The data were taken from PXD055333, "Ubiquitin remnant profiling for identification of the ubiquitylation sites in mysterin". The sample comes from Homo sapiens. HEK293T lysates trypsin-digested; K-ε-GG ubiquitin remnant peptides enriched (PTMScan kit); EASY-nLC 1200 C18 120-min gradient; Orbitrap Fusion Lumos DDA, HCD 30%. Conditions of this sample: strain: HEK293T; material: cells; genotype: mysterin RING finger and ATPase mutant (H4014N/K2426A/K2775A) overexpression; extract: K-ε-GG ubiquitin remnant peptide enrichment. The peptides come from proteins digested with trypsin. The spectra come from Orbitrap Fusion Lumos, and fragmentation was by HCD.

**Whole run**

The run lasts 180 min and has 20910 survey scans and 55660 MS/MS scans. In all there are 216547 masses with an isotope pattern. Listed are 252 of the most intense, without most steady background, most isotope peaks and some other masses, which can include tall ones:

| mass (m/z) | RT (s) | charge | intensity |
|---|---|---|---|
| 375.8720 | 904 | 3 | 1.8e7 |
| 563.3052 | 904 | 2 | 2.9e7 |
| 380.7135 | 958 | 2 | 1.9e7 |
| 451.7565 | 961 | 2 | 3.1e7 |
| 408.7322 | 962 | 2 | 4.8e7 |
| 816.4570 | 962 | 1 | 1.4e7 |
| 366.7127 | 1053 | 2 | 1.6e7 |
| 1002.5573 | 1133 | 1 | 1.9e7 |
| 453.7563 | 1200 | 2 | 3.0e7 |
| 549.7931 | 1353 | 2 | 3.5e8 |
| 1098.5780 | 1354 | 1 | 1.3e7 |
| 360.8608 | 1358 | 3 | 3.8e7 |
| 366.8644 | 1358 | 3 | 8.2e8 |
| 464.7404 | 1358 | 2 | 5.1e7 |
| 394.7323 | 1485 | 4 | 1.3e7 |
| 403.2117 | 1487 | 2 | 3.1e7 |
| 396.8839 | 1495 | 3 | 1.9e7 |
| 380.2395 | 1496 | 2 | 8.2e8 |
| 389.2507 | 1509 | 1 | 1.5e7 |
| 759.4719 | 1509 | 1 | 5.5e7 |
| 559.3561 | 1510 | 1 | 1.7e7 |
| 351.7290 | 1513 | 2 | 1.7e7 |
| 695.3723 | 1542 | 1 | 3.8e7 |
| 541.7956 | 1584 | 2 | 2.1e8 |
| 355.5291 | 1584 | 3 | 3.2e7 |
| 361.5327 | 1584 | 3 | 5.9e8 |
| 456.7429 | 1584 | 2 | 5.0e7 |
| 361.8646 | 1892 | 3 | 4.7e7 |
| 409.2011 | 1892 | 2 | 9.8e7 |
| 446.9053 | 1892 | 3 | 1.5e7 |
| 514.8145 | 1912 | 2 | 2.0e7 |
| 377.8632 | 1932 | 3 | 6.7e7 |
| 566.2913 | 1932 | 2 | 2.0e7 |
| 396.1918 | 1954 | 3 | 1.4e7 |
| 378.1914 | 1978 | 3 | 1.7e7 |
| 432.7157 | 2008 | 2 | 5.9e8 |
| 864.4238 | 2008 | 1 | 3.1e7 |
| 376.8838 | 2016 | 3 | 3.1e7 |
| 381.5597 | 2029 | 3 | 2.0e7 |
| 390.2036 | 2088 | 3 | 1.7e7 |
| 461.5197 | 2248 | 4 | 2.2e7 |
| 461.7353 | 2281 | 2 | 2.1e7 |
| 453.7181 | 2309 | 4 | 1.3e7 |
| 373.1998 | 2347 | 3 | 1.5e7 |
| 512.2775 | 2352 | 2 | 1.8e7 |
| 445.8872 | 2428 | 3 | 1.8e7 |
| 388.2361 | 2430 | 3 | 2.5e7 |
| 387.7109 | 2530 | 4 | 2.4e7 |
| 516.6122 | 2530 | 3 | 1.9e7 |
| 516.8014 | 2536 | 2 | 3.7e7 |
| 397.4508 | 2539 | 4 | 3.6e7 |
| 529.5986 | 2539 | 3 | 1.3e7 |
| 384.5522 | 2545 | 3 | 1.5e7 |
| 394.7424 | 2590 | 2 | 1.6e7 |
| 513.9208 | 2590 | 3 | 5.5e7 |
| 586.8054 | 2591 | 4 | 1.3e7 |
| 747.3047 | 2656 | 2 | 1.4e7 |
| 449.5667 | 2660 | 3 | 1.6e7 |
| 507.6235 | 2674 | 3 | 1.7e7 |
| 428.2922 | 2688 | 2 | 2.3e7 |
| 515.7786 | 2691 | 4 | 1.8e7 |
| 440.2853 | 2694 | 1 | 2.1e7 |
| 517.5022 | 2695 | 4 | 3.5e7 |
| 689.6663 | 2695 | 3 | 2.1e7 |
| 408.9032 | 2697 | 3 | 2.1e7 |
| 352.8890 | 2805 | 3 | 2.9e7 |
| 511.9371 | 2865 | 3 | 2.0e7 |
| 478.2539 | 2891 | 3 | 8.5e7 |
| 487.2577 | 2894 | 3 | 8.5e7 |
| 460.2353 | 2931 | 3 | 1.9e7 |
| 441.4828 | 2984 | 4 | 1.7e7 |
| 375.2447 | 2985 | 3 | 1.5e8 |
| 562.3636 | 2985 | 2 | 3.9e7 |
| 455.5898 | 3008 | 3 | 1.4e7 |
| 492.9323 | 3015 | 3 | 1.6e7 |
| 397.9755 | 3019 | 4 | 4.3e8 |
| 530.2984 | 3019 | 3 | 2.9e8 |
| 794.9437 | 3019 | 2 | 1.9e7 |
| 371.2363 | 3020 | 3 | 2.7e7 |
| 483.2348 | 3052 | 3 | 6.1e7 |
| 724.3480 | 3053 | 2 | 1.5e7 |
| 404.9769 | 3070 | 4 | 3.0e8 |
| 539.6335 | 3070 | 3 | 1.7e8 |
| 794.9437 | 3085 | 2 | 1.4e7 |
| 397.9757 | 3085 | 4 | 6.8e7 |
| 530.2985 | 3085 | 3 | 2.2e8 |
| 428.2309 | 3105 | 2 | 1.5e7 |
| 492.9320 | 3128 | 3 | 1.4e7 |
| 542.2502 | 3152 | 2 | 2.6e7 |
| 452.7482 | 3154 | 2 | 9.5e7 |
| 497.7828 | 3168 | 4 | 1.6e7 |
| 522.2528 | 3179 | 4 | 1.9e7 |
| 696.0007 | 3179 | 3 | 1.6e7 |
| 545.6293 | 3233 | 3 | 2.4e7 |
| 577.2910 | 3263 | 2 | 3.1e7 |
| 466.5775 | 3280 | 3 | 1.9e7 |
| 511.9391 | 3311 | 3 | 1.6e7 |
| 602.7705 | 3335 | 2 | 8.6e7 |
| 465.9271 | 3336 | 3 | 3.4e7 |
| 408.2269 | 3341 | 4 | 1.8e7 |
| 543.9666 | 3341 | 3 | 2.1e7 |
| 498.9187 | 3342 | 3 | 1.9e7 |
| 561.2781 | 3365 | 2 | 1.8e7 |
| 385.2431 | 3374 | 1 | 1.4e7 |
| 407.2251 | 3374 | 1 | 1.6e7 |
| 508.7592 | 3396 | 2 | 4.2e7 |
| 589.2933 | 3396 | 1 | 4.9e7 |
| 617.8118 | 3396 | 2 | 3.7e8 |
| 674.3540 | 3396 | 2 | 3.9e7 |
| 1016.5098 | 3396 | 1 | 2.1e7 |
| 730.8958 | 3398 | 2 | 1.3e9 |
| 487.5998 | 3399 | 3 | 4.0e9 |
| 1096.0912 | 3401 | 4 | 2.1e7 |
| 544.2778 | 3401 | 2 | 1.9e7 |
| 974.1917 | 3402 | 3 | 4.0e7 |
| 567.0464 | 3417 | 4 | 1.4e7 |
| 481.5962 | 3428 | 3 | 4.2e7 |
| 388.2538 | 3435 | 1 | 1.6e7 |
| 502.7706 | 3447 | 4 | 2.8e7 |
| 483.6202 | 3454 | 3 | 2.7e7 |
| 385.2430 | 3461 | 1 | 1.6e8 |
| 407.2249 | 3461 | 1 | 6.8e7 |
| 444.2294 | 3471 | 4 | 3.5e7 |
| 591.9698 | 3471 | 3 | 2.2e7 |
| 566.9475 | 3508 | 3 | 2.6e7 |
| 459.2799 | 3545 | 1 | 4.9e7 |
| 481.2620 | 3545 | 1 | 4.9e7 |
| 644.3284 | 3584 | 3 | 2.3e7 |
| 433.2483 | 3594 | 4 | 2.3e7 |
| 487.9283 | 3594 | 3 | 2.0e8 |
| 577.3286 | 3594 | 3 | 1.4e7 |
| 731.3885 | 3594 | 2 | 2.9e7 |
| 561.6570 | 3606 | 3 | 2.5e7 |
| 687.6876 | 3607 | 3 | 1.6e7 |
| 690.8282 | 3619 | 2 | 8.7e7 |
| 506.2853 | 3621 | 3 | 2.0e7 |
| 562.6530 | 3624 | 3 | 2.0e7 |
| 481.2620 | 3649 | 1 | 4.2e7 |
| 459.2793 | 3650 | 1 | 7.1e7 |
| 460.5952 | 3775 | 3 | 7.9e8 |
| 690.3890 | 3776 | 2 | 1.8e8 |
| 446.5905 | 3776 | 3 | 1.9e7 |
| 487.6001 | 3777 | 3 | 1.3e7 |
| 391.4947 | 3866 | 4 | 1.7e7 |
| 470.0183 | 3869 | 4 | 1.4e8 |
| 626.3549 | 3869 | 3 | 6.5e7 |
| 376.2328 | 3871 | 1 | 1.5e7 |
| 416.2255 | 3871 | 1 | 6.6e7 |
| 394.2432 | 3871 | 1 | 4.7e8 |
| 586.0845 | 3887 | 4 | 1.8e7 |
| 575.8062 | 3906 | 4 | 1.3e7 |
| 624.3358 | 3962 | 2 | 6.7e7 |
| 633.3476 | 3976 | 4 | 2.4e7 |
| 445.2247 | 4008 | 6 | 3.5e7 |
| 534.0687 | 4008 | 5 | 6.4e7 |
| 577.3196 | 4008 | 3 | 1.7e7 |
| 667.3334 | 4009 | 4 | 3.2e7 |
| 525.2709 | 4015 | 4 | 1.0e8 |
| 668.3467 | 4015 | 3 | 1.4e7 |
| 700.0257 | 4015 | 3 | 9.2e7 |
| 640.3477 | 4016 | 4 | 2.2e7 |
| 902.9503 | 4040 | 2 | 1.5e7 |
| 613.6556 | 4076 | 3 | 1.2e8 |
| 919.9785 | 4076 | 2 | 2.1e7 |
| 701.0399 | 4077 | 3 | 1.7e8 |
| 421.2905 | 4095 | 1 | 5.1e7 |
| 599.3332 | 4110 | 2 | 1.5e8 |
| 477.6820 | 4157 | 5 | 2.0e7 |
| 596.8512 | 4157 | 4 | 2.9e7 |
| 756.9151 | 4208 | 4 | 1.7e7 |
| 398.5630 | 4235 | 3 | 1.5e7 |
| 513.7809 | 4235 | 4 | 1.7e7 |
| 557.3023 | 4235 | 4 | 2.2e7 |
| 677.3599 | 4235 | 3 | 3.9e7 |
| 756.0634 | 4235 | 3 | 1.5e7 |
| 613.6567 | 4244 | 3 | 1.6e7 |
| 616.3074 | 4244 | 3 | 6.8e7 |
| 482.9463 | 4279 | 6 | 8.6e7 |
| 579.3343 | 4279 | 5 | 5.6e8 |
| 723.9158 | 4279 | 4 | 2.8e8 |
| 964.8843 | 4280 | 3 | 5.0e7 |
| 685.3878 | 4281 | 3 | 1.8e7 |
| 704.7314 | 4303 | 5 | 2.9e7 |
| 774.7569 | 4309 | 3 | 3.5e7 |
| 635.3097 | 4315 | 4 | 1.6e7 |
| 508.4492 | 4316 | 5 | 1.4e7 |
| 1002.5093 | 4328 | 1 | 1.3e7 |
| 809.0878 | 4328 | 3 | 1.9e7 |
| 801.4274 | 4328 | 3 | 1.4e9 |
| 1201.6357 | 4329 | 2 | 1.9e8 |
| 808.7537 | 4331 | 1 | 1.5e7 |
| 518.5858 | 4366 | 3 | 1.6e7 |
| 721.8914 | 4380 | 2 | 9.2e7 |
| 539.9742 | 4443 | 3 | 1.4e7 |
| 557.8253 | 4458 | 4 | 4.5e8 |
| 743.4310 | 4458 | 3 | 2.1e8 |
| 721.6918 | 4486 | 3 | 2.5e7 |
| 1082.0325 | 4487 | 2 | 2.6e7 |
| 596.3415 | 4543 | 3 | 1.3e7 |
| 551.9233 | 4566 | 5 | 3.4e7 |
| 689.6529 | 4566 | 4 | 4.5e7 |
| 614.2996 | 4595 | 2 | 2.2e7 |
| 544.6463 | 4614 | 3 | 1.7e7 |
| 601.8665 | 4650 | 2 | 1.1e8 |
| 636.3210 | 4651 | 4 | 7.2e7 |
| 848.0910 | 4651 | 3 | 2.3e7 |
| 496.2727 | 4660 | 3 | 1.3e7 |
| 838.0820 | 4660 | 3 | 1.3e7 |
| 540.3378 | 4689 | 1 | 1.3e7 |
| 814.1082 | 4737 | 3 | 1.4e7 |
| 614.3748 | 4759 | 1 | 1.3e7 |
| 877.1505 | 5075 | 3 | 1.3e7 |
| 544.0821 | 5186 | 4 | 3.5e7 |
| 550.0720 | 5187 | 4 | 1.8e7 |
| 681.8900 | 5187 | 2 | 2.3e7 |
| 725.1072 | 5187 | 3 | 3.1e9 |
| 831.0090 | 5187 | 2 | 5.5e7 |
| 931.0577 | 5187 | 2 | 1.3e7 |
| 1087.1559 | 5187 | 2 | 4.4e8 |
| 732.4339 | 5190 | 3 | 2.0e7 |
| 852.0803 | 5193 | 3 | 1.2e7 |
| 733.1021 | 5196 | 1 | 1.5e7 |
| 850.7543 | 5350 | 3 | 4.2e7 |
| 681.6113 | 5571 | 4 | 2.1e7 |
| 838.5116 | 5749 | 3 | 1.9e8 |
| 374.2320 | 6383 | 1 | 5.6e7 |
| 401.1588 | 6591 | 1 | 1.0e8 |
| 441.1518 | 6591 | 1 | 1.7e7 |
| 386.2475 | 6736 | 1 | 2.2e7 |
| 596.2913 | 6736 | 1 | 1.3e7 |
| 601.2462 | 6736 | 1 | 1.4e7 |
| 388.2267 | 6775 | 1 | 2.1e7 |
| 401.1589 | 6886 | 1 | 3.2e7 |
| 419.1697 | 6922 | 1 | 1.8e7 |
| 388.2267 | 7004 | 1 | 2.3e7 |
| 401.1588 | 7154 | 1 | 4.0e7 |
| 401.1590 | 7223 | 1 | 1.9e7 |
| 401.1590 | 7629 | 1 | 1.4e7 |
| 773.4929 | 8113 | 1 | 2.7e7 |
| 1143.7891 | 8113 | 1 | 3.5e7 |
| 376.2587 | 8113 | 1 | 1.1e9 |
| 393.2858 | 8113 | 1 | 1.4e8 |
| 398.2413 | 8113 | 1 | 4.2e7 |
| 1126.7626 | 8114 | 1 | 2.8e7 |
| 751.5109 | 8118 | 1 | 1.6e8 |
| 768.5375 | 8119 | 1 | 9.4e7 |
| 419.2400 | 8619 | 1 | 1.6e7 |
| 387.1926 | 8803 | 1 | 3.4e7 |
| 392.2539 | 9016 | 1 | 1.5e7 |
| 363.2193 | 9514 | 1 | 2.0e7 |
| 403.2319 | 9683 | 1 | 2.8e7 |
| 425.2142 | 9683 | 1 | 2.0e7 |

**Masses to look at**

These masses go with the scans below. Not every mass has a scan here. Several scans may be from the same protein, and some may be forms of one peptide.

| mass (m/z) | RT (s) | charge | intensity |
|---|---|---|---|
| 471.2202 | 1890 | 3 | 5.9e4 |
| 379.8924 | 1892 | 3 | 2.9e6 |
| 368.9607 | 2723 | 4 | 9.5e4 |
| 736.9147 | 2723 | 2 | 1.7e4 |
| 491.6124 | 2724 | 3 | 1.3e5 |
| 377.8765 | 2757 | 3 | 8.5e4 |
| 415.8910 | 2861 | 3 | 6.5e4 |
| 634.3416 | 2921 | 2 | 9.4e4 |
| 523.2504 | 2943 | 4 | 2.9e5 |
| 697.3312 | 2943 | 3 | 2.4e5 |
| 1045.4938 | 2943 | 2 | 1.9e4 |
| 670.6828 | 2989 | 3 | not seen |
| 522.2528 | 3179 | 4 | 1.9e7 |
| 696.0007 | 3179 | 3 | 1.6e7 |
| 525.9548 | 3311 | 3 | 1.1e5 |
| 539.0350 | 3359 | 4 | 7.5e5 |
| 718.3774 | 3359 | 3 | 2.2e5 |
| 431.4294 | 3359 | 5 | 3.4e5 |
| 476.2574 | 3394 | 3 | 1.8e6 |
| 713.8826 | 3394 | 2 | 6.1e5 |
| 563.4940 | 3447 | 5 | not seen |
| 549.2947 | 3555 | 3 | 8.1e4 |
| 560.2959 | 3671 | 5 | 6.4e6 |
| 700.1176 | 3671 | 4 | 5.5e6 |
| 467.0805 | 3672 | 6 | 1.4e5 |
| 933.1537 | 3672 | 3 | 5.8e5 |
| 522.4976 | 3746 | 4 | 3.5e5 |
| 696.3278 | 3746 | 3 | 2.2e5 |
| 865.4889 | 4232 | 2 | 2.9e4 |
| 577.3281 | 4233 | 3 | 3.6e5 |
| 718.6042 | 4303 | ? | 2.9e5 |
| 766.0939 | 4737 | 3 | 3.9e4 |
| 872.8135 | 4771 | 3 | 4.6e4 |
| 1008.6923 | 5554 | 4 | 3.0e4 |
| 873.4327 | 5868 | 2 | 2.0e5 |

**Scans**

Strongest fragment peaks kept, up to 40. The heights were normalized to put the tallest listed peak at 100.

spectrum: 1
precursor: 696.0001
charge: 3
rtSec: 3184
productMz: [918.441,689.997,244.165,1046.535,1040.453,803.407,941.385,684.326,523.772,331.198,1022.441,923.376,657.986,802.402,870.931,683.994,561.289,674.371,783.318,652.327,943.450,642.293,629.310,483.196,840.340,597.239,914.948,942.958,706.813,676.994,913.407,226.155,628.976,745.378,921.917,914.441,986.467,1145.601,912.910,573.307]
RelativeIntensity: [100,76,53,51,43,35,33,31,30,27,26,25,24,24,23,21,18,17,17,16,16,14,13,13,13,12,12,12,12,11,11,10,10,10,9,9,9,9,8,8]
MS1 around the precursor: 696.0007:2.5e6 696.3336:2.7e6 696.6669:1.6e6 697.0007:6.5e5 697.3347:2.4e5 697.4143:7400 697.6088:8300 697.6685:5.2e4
Peak assignments:
244.165 → y2 +PK
331.198 → y3 +S
561.289 → y5 +TE
674.371 → y6 +L
803.407 → y7 +E
918.441 → y8 +D
1046.535 → y9 +K
523.772 → y9^2
1145.601 → y10 +V
573.307 → y10^2
745.378 → y13^2 +WGT
802.402 → y14^2 +N
870.931 → y15^2 +H
914.441 → y16^2 +S
942.958 → y17^2 +G
628.976 → y17^3
986.467 → y18^2 +S
657.986 → y18^3
676.994 → y19^3 +G
483.196 → b6
597.239 → b7 +N
783.318 → b8 +W
840.340 → b9 +G
941.385 → b10 +T
1040.453 → b11 +V
642.293 → b13^2 +KD
706.813 → b14^2 +E
921.917 → b18^2
226.155 → y2-H2O
923.376 → b10-H2O
1022.441 → b11-H2O
912.910 → b18-H2O^2
913.407 → b18-NH3^2
689.997 → p-H2O^3
629.310 → y17^3 isotope
914.948 → y16^2 isotope
Possible identities:
1) GGSGSHNWGTVKDELTESPK (secure)

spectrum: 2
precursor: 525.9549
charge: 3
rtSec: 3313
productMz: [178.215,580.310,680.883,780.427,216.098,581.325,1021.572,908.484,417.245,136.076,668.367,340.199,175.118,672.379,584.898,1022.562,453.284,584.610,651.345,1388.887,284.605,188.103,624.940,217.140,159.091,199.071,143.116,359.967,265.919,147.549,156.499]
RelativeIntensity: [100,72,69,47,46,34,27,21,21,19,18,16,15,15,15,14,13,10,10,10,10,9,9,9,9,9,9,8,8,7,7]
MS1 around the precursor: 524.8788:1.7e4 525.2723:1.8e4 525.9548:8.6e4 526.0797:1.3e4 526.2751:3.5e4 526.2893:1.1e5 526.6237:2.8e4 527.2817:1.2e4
Peak assignments:
175.118 → y1 +R
417.245 → y3 +LE
580.310 → y4 +Y
780.427 → y6 +SI
908.484 → y7 +Q
1021.572 → y8 +I
680.883 → y10^2 +PK(+114.04)
216.098 → b2 +TN
668.367 → b5 +PK(+114.04)I
199.071 → b2-NH3
651.345 → b5-NH3
188.103 → a2
340.199 → int(PK(+114.04))
453.284 → int(PK(+114.04)I)
136.076 → immonium Y
Possible identities:
1) TNPK(+114.04)IQSIYLER (secure)

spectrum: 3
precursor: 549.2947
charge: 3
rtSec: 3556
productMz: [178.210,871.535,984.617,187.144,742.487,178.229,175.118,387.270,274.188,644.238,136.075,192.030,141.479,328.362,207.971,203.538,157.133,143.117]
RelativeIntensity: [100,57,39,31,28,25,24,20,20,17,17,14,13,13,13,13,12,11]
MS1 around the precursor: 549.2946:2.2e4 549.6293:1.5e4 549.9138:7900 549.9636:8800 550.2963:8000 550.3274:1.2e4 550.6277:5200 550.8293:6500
Peak assignments:
175.118 → y1 +R
274.188 → y2 +V
387.270 → y3 +L
742.487 → y5 +LK(+114.04)
871.535 → y6 +E
984.617 → y7 +I
644.238 → b6-H2O
Possible identities:
1) C(+57.02)NTNTAIELK(+114.04)LVR (secure)

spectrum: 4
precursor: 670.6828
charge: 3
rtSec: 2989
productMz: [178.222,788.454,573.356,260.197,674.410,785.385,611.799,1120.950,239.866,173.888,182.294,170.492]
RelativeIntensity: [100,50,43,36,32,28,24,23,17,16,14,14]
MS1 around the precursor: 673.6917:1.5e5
Peak assignments:
260.197 → y2 +LK
573.356 → y5 +AIE
674.410 → y6 +T
788.454 → y7 +N
611.799 → b9^2
Possible identities:
1) KLAEYK(+114.04)C(+57.02)NTNTAIELK (favoured)
2) K(+114.04)LAEYKC(+57.02)NTNTAIELK (outside chance)
Too few site-determining ions to place the modification firmly.

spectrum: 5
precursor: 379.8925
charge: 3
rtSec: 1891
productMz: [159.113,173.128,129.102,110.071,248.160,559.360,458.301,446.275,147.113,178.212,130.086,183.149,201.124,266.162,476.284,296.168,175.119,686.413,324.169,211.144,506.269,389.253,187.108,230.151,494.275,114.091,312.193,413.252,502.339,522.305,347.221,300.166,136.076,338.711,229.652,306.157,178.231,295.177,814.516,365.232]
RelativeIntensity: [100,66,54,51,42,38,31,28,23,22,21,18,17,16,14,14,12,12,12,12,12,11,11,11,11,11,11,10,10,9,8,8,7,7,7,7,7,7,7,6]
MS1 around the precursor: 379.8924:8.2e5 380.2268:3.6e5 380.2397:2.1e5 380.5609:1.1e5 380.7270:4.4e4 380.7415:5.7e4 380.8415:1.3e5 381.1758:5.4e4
Peak assignments:
147.113 → y1 +K
248.160 → y2 +T
458.301 → y4 +PI
229.652 → y4^2
686.413 → y6 +VE
814.516 → y7 +K
476.284 → y8^2 +H
187.108 → b2 +SV
324.169 → b3 +H
129.102 → y1-H2O
130.086 → y1-NH3
230.151 → y2-H2O
306.157 → b3-H2O
159.113 → a2
296.168 → a3
183.149 → int(PI-CO)
211.144 → int(PI)
266.162 → int(HK)
312.193 → int(PIT)
365.232 → int(VHK)
494.275 → int(HKVE)
110.071 → immonium H
Possible identities:
1) SVHKVEPITK (secure)

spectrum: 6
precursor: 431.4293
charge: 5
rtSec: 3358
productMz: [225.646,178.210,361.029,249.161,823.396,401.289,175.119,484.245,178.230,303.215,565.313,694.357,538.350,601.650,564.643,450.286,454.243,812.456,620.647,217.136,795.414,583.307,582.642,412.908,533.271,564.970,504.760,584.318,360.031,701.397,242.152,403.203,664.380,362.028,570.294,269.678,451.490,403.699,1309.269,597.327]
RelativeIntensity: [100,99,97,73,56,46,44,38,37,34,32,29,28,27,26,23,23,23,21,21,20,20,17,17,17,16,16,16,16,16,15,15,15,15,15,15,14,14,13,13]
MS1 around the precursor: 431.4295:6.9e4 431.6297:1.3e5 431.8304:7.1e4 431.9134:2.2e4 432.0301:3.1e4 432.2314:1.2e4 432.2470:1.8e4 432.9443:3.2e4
Peak assignments:
175.119 → y1 +R
303.215 → y2 +K
450.286 → y3 +F
225.646 → y3^2
565.313 → y4 +D
694.357 → y5 +E
823.396 → y6 +E
533.271 → y7^2 +K(+114.04)
217.136 → y3-NH3^2
403.203 → y6-H2O^2
249.161 → a2
Possible identities:
1) YLQSVRPLMK(+114.04)EEDFKR (probable)

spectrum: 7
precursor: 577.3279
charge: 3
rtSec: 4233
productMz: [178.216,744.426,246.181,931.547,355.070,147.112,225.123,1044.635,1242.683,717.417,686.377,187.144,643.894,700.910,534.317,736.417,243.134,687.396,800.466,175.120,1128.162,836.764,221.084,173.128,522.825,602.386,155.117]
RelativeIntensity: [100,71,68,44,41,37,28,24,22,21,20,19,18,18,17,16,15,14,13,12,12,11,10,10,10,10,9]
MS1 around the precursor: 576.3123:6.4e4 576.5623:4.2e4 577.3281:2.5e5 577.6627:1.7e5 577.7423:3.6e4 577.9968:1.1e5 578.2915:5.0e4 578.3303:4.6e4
Peak assignments:
147.112 → y1 +K
246.181 → y2 +V
602.386 → y5 +KLD
717.417 → y6 +D
931.547 → y8 +TL
1044.635 → y9 +L
522.825 → y9^2
643.894 → y10^2 +K(+114.04)
700.910 → y11^2 +N
744.426 → y12^2 +S
534.317 → y13^3 +L
243.134 → b2 +(+42.01)-SL
225.123 → b2-H2O
Possible identities:
1) (+42.01)-SLSNK(+114.04)LTLDKLDVK (secure)

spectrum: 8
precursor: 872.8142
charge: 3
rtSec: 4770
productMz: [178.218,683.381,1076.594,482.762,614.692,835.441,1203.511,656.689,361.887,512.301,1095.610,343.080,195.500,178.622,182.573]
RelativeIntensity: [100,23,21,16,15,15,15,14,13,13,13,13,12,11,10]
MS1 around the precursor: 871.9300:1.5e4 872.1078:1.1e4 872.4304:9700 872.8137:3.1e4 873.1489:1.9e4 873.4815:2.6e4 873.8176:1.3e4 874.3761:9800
Peak assignments:
1076.594 → y8
683.381 → b7
1095.610 → b11
482.762 → b10-H2O^2
Possible identities:
1) SRPGSVVPTTLFQGIK(+114.04)TVNPTFR (uncertain)

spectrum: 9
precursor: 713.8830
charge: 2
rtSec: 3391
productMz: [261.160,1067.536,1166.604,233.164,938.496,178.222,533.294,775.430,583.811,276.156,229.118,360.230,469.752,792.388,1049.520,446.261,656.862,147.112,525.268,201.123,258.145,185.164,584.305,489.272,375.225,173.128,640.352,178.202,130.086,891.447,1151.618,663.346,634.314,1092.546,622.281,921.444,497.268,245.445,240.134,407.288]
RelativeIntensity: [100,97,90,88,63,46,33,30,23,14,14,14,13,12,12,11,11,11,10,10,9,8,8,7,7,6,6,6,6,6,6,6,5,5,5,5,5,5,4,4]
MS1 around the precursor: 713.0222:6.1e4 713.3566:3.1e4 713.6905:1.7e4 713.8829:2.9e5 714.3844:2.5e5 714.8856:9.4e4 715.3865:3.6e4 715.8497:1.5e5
Peak assignments:
147.112 → y1 +K
276.156 → y2 +E
375.225 → y3 +V
446.261 → y4 +A
533.294 → y5 +S
775.430 → y6 +K(+114.04)
938.496 → y7 +Y
469.752 → y7^2
1067.536 → y8 +E
1166.604 → y9 +V
583.811 → y9^2
640.352 → y10^2 +L
261.160 → b2 +FL
360.230 → b3 +V
489.272 → b4 +E
1151.618 → b9
130.086 → y1-NH3
258.145 → y2-H2O
1049.520 → y8-H2O
525.268 → y8-H2O^2
233.164 → a2
201.123 → int(VE-CO)
229.118 → int(VE)
622.281 → int(EYK(+114.04)S)
Possible identities:
1) FLVEYK(+114.04)SAVEK (secure)

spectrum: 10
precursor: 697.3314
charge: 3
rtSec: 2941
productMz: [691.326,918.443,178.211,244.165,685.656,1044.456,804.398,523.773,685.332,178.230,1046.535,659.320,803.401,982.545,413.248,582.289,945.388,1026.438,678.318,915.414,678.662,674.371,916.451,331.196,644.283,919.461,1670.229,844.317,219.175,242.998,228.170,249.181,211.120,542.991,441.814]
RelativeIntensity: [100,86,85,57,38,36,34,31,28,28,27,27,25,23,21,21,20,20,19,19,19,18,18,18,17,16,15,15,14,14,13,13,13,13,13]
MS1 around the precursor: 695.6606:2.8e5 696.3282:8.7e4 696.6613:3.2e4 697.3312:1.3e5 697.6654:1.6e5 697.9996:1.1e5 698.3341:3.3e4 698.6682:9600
Against scan 1, the neutral mass is about 3.99 Da heavier. Shared peaks include scan 1's y2, y3, y6, y7, y8, y9 and y9^2. Moved by the same mass, divided by the ion's charge: scan 1's b9 to 844.317, b10 to 945.388, b11 to 1044.456, b13^2 to 644.283, y14^2 to 804.398.
Peak assignments:
244.165 → y2 +PK
331.196 → y3 +S
674.371 → y6 +LTE
803.401 → y7 +E
918.443 → y8 +D
1046.535 → y9 +K
523.773 → y9^2
804.398 → y14^2
916.451 → y16^2 +SH
659.320 → y18^3 +SG
844.317 → b9
945.388 → b10 +T
1044.456 → b11 +V
644.283 → b13^2 +KD
1026.438 → b11-H2O
915.414 → b18-NH3^2
691.326 → p-H2O^3
228.170 → int(VK)
Possible identities:
1) GGSGSHNW(+3.99)GTVKDELTESPK (probable)

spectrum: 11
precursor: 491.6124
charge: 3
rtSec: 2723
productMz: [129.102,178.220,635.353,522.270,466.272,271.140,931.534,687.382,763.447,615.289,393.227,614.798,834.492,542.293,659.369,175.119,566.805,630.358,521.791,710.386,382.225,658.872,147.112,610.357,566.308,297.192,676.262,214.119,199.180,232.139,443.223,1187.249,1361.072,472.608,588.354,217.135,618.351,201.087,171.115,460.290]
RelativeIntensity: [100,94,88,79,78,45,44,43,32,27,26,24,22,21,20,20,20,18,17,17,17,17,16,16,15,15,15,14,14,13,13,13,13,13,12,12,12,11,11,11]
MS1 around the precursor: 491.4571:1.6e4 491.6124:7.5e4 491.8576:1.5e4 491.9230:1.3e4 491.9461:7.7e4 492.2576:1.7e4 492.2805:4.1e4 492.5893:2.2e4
Peak assignments:
175.119 → y1 +R
393.227 → y3 +AF
522.270 → y4 +E
635.353 → y5 +I
763.447 → y6 +K
382.225 → y6^2
834.492 → y7 +A
931.534 → y8 +P
466.272 → y8^2
566.308 → y10^2 +AE
687.382 → y11^2 +K(+114.04)
542.293 → b4
710.386 → b6 +PA
521.791 → y9-H2O^2
201.087 → int(AE)
297.192 → int(PAK)
443.223 → int(K(+114.04)AE)
610.357 → int(PAKIEA)
566.805 → y10^2 isotope
Possible identities:
1) VK(+114.04)AEPAKIEAFR (secure)

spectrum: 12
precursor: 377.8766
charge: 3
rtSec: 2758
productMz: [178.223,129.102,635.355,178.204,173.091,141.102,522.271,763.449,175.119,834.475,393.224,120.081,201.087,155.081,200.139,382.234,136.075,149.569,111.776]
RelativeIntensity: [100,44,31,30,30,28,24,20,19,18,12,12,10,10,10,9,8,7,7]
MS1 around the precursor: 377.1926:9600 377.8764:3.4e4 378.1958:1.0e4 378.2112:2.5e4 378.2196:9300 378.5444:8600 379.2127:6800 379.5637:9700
Compared with scan 11, this peptide measures about 341.21 Da lighter. Shared peaks include that scan's y1, y3, y4, y5, y6, y6^2 and y7. Moved by the same mass: that scan's b4 to 201.087 (b2 here).
Peak assignments:
175.119 → y1 +R
393.224 → y3 +AF
522.271 → y4 +E
635.355 → y5 +I
763.449 → y6 +K
382.234 → y6^2
834.475 → y7 +A
201.087 → b2 +AE
173.091 → a2
200.139 → int(AK)
120.081 → immonium F
Possible identities:
1) AEPAKIEAFR (secure)

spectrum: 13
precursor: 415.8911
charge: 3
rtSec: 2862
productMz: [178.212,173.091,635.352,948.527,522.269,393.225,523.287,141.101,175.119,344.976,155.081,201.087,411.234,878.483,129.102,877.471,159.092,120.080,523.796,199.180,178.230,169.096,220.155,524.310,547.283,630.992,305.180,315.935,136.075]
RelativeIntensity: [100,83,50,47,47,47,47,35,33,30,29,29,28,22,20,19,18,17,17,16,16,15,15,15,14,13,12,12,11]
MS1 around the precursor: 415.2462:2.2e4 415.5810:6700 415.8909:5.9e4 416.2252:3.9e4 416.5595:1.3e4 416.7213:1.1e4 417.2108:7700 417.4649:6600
Against scan 12, the neutral mass is about 114.04 Da heavier. Recurring here: scan 12's b2, y1, y3, y4 and y5. Shifted by that mass: that scan's y7 to 948.527.
Peak assignments:
175.119 → y1 +R
393.225 → y3 +AF
522.269 → y4 +E
635.352 → y5 +I
948.527 → y7 +AK(+114.04)
523.287 → y8^2 +P
201.087 → b2 +AE
173.091 → a2
141.101 → int(PA-CO)
169.096 → int(PA)
411.234 → int(PAK(+114.04))
120.080 → immonium F
Possible identities:
1) AEPAK(+114.04)IEAFR (secure)

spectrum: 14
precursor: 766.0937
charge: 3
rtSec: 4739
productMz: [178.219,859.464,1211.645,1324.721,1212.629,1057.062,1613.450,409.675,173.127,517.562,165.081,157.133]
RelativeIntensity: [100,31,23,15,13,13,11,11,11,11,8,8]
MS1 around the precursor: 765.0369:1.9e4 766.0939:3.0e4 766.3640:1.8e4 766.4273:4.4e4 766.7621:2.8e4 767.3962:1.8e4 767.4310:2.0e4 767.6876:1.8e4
Peak assignments:
859.464 → y8
1211.645 → b11
1324.721 → b12 +I
157.133 → a2
Possible identities:
1) ALESPERPFLAILGGAK(+114.04)VADK (uncertain)

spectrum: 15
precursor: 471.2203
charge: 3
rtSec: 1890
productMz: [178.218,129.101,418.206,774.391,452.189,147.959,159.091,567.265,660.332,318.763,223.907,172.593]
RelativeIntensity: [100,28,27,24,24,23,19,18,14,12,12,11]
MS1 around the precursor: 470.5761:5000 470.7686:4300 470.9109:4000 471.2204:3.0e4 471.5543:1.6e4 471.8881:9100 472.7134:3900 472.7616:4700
Peak assignments:
418.206 → y3 +ENR
660.332 → y4 +K(+114.04)
774.391 → y5 +N
452.189 → b5
159.091 → immonium W
Possible identities:
1) HGEGAWNK(+114.04)ENR (probable)

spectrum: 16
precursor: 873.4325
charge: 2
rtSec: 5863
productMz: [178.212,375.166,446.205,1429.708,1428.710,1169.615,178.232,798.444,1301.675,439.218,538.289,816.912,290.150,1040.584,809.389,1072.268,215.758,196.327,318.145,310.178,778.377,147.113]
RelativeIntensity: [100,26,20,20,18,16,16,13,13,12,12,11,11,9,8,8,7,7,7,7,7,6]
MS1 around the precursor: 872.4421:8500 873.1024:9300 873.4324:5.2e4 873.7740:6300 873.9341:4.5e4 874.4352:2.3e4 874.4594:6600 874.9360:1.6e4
Peak assignments:
147.113 → y1 +K
310.178 → y2 +Y
439.218 → y3 +E
538.289 → y4 +V
798.444 → y6 +FL
1040.584 → y7 +K(+114.04)
1169.615 → y8 +E
1428.710 → y11 +GAM
816.912 → y13^2 +GF
318.145 → b3 +(+42.01)-AGF
375.166 → b4 +G
446.205 → b5 +A
290.150 → a3
1429.708 → y11 isotope
Possible identities:
1) (+42.01)-AGFGAMEK(+114.04)FLVEYK (secure)

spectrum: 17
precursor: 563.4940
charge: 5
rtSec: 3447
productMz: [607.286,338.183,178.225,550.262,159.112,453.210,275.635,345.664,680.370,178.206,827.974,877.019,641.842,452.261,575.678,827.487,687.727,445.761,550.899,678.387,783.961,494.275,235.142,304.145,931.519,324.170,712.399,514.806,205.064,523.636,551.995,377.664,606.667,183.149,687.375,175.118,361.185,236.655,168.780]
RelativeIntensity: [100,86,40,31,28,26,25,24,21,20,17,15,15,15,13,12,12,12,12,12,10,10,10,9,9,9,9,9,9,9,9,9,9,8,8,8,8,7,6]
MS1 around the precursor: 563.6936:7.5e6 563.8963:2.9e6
Peak assignments:
175.118 → y1 +R
338.183 → y2 +Y
453.210 → y3 +D
550.262 → y4 +P
275.635 → y4^2
607.286 → y5 +G
304.145 → y5^2
377.664 → y6^2 +M(+15.99)
324.170 → b3 +SVH
452.261 → b4 +K
680.370 → b6 +VE
445.761 → b8^2 +PI
827.487 → b14^2
551.995 → b14^3
877.019 → b15^2 +V
687.375 → b18^3 +YSG
345.664 → y6-CH4SO^2
159.112 → a2
205.064 → int(GM(+15.99))
494.275 → int(HKVE)
Possible identities:
1) SVHKVEPITK(+114.04)HIGLVYSGM(+15.99)GPDYR (secure)

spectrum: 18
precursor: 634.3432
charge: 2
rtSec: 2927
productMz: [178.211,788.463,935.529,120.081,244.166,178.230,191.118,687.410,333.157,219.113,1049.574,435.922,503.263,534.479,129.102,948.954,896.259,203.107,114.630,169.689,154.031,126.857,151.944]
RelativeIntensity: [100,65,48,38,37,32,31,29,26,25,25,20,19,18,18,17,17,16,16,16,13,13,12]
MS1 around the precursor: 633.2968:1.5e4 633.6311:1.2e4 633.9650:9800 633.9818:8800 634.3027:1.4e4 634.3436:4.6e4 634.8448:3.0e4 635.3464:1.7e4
Peak assignments:
687.410 → y6
788.463 → y7 +T
935.529 → y8 +F
1049.574 → y9 +N
219.113 → b2 +FA
333.157 → b3 +N
129.102 → y1-H2O
191.118 → a2
120.081 → immonium F
Possible identities:
1) FANFTGGK(+114.04)IAK (probable)

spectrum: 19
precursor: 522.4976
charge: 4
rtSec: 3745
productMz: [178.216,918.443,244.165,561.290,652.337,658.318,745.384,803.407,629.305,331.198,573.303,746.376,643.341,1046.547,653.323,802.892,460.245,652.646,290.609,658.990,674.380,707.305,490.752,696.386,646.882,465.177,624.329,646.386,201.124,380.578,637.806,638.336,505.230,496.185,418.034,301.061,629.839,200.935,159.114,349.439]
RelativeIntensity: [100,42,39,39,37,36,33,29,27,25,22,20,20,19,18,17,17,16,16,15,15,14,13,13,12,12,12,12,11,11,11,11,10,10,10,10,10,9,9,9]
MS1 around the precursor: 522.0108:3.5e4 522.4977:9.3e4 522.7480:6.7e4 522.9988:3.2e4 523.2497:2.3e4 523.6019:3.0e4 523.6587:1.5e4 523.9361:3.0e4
Relative to scan 1, this peptide measures about 0.98 Da heavier. The peaks in common include that scan's y3, y5, y6, y7, y8, y9, y10^2 and y13^2. Moved by the same mass, divided by the ion's charge: that scan's b14^2 to 707.305, y14^2 to 802.892, y17^3 to 629.305, y18^3 to 658.318.
Peak assignments:
244.165 → y2 +PK
331.198 → y3 +S
460.245 → y4 +E
561.290 → y5 +T
674.380 → y6 +L
803.407 → y7 +E
918.443 → y8 +D
1046.547 → y9 +K
573.303 → y10^2 +V
652.337 → y12^2 +GT
745.384 → y13^2 +W
802.892 → y14^2 +N(+0.98)
629.305 → y17^3 +GSH
658.318 → y18^3 +S
707.305 → b14^2
643.341 → y12-H2O^2
465.177 → b6-H2O
290.609 → b7-H2O^2
201.124 → int(TV)
Possible identities:
1) GGSGSHN(+0.98)WGTVKDELTESPK (probable)

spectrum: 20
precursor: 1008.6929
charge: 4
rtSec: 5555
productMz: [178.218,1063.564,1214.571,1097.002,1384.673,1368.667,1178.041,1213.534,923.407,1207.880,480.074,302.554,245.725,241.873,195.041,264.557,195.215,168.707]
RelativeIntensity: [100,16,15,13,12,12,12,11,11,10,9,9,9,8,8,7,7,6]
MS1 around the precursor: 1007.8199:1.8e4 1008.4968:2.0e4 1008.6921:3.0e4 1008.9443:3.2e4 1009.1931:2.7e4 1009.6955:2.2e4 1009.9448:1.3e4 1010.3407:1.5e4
Peak assignments:
1063.564 → y8
1384.673 → y11 +ASY
1178.041 → y19^2
1213.534 → y20^2 +A
923.407 → b8
Possible identities:
1) VYDETTVDPNDEEVAYDEATDEFASYFNK(+114.04)QTSPK (uncertain)
2) VYDETTVDPNDEEVAYDEATDEFASYFNKQTSPK(+114.04) (outside chance)
Too few site-determining ions to place the modification firmly.

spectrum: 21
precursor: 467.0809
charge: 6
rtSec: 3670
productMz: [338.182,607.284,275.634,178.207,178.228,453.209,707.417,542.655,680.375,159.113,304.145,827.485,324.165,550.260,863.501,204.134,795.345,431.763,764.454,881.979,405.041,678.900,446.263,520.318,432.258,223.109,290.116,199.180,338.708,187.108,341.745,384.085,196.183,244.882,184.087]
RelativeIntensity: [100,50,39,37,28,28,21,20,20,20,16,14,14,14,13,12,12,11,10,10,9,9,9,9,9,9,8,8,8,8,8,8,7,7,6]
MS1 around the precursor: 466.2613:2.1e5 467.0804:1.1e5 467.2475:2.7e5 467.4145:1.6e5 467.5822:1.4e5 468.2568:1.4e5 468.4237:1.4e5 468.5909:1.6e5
Relative to scan 17, this peptide measures about 15.99 Da lighter. The peaks in common include that scan's b3, b6, y2, y3, y4, y4^2, y5 and y5^2.
Peak assignments:
338.182 → y2 +YR
453.209 → y3 +D
550.260 → y4 +P
275.634 → y4^2
607.284 → y5 +G
304.145 → y5^2
795.345 → y7 +GM
187.108 → b2 +SV
324.165 → b3 +H
680.375 → b6 +KVE
159.113 → a2
Possible identities:
1) SVHKVEPITK(+114.04)HIGLVYSGMGPDYR (probable)

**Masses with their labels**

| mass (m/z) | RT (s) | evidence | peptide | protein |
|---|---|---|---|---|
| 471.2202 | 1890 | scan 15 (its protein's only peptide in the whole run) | HGEGAWNK(+114.04)ENR | BPGM (rests on one peptide) |
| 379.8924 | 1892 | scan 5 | SVHKVEPITK | PSMA2 |
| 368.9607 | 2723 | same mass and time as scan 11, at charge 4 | VK(+114.04)AEPAKIEAFR | PGK1 |
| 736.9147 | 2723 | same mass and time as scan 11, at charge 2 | VK(+114.04)AEPAKIEAFR | PGK1 |
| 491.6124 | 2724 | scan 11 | VK(+114.04)AEPAKIEAFR | PGK1 |
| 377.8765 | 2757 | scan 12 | AEPAKIEAFR | PGK1 |
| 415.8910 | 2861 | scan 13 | AEPAK(+114.04)IEAFR | PGK1 |
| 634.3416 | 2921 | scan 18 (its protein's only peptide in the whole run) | FANFTGGK(+114.04)IAK | USP42 (rests on one peptide) |
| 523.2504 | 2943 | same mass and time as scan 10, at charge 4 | GGSGSHNW(+3.99)GTVKDELTESPK | SERBP1 |
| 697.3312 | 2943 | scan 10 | GGSGSHNW(+3.99)GTVKDELTESPK | SERBP1 |
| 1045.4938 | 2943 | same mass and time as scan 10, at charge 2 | GGSGSHNW(+3.99)GTVKDELTESPK | SERBP1 |
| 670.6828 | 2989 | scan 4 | KLAEYK(+114.04)C(+57.02)NTNTAIELK (site uncertain) | HAT1 |
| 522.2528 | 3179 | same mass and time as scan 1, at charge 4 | GGSGSHNWGTVKDELTESPK | SERBP1 |
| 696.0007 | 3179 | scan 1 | GGSGSHNWGTVKDELTESPK | SERBP1 |
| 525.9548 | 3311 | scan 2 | TNPK(+114.04)IQSIYLER | UTP18 |
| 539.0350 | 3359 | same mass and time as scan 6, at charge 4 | YLQSVRPLMK(+114.04)EEDFKR | CPT1A |
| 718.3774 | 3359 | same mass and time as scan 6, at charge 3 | YLQSVRPLMK(+114.04)EEDFKR | CPT1A |
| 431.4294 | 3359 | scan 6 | YLQSVRPLMK(+114.04)EEDFKR | CPT1A |
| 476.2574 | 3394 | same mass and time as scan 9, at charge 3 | FLVEYK(+114.04)SAVEK | HAT1 |
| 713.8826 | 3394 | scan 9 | FLVEYK(+114.04)SAVEK | HAT1 |
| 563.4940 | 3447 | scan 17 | SVHKVEPITK(+114.04)HIGLVYSGM(+15.99)GPDYR | PSMA2 |
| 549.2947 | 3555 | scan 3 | C(+57.02)NTNTAIELK(+114.04)LVR | HAT1 |
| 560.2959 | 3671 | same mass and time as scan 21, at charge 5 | SVHKVEPITK(+114.04)HIGLVYSGMGPDYR | PSMA2 |
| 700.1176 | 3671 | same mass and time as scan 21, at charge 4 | SVHKVEPITK(+114.04)HIGLVYSGMGPDYR | PSMA2 |
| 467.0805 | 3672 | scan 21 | SVHKVEPITK(+114.04)HIGLVYSGMGPDYR | PSMA2 |
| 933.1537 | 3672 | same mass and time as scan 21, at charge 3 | SVHKVEPITK(+114.04)HIGLVYSGMGPDYR | PSMA2 |
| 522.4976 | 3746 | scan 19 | GGSGSHN(+0.98)WGTVKDELTESPK | SERBP1 |
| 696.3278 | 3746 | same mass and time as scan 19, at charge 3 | GGSGSHN(+0.98)WGTVKDELTESPK | SERBP1 |
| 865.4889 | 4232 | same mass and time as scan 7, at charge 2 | (+42.01)-SLSNK(+114.04)LTLDKLDVK | PGK1 |
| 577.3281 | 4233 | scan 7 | (+42.01)-SLSNK(+114.04)LTLDKLDVK | PGK1 |
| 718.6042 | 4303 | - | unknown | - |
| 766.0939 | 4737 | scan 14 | ALESPERPFLAILGGAK(+114.04)VADK (uncertain) | PGK1, if the peptide is right |
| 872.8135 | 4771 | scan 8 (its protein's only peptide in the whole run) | SRPGSVVPTTLFQGIK(+114.04)TVNPTFR (uncertain) | USP33, if the peptide is right (rests on one peptide) |
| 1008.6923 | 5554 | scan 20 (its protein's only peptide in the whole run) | VYDETTVDPNDEEVAYDEATDEFASYFNK(+114.04)QTSPK (uncertain) | RPF1, if the peptide is right (rests on one peptide) |
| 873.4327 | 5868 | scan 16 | (+42.01)-AGFGAMEK(+114.04)FLVEYK | HAT1 |

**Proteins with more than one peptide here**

- Scans 3, 4, 9 and 16: 4 peptides of Histone acetyltransferase type B catalytic subunit (HAT1, O14929). These scans cover residues 2-39 of its 419 residues.
- Scans 5, 17 and 21: 2 peptides of Proteasome subunit alpha type-2 (PSMA2, P25787). These scans cover residues 61-84 of its 234 residues.
- Scans 7, 11, 12 and 13: 3 peptides of Phosphoglycerate kinase 1 (PGK1, P00558). These scans cover residues 2-15 and 140-151 of its 417 residues. Scan 14 may belong here too.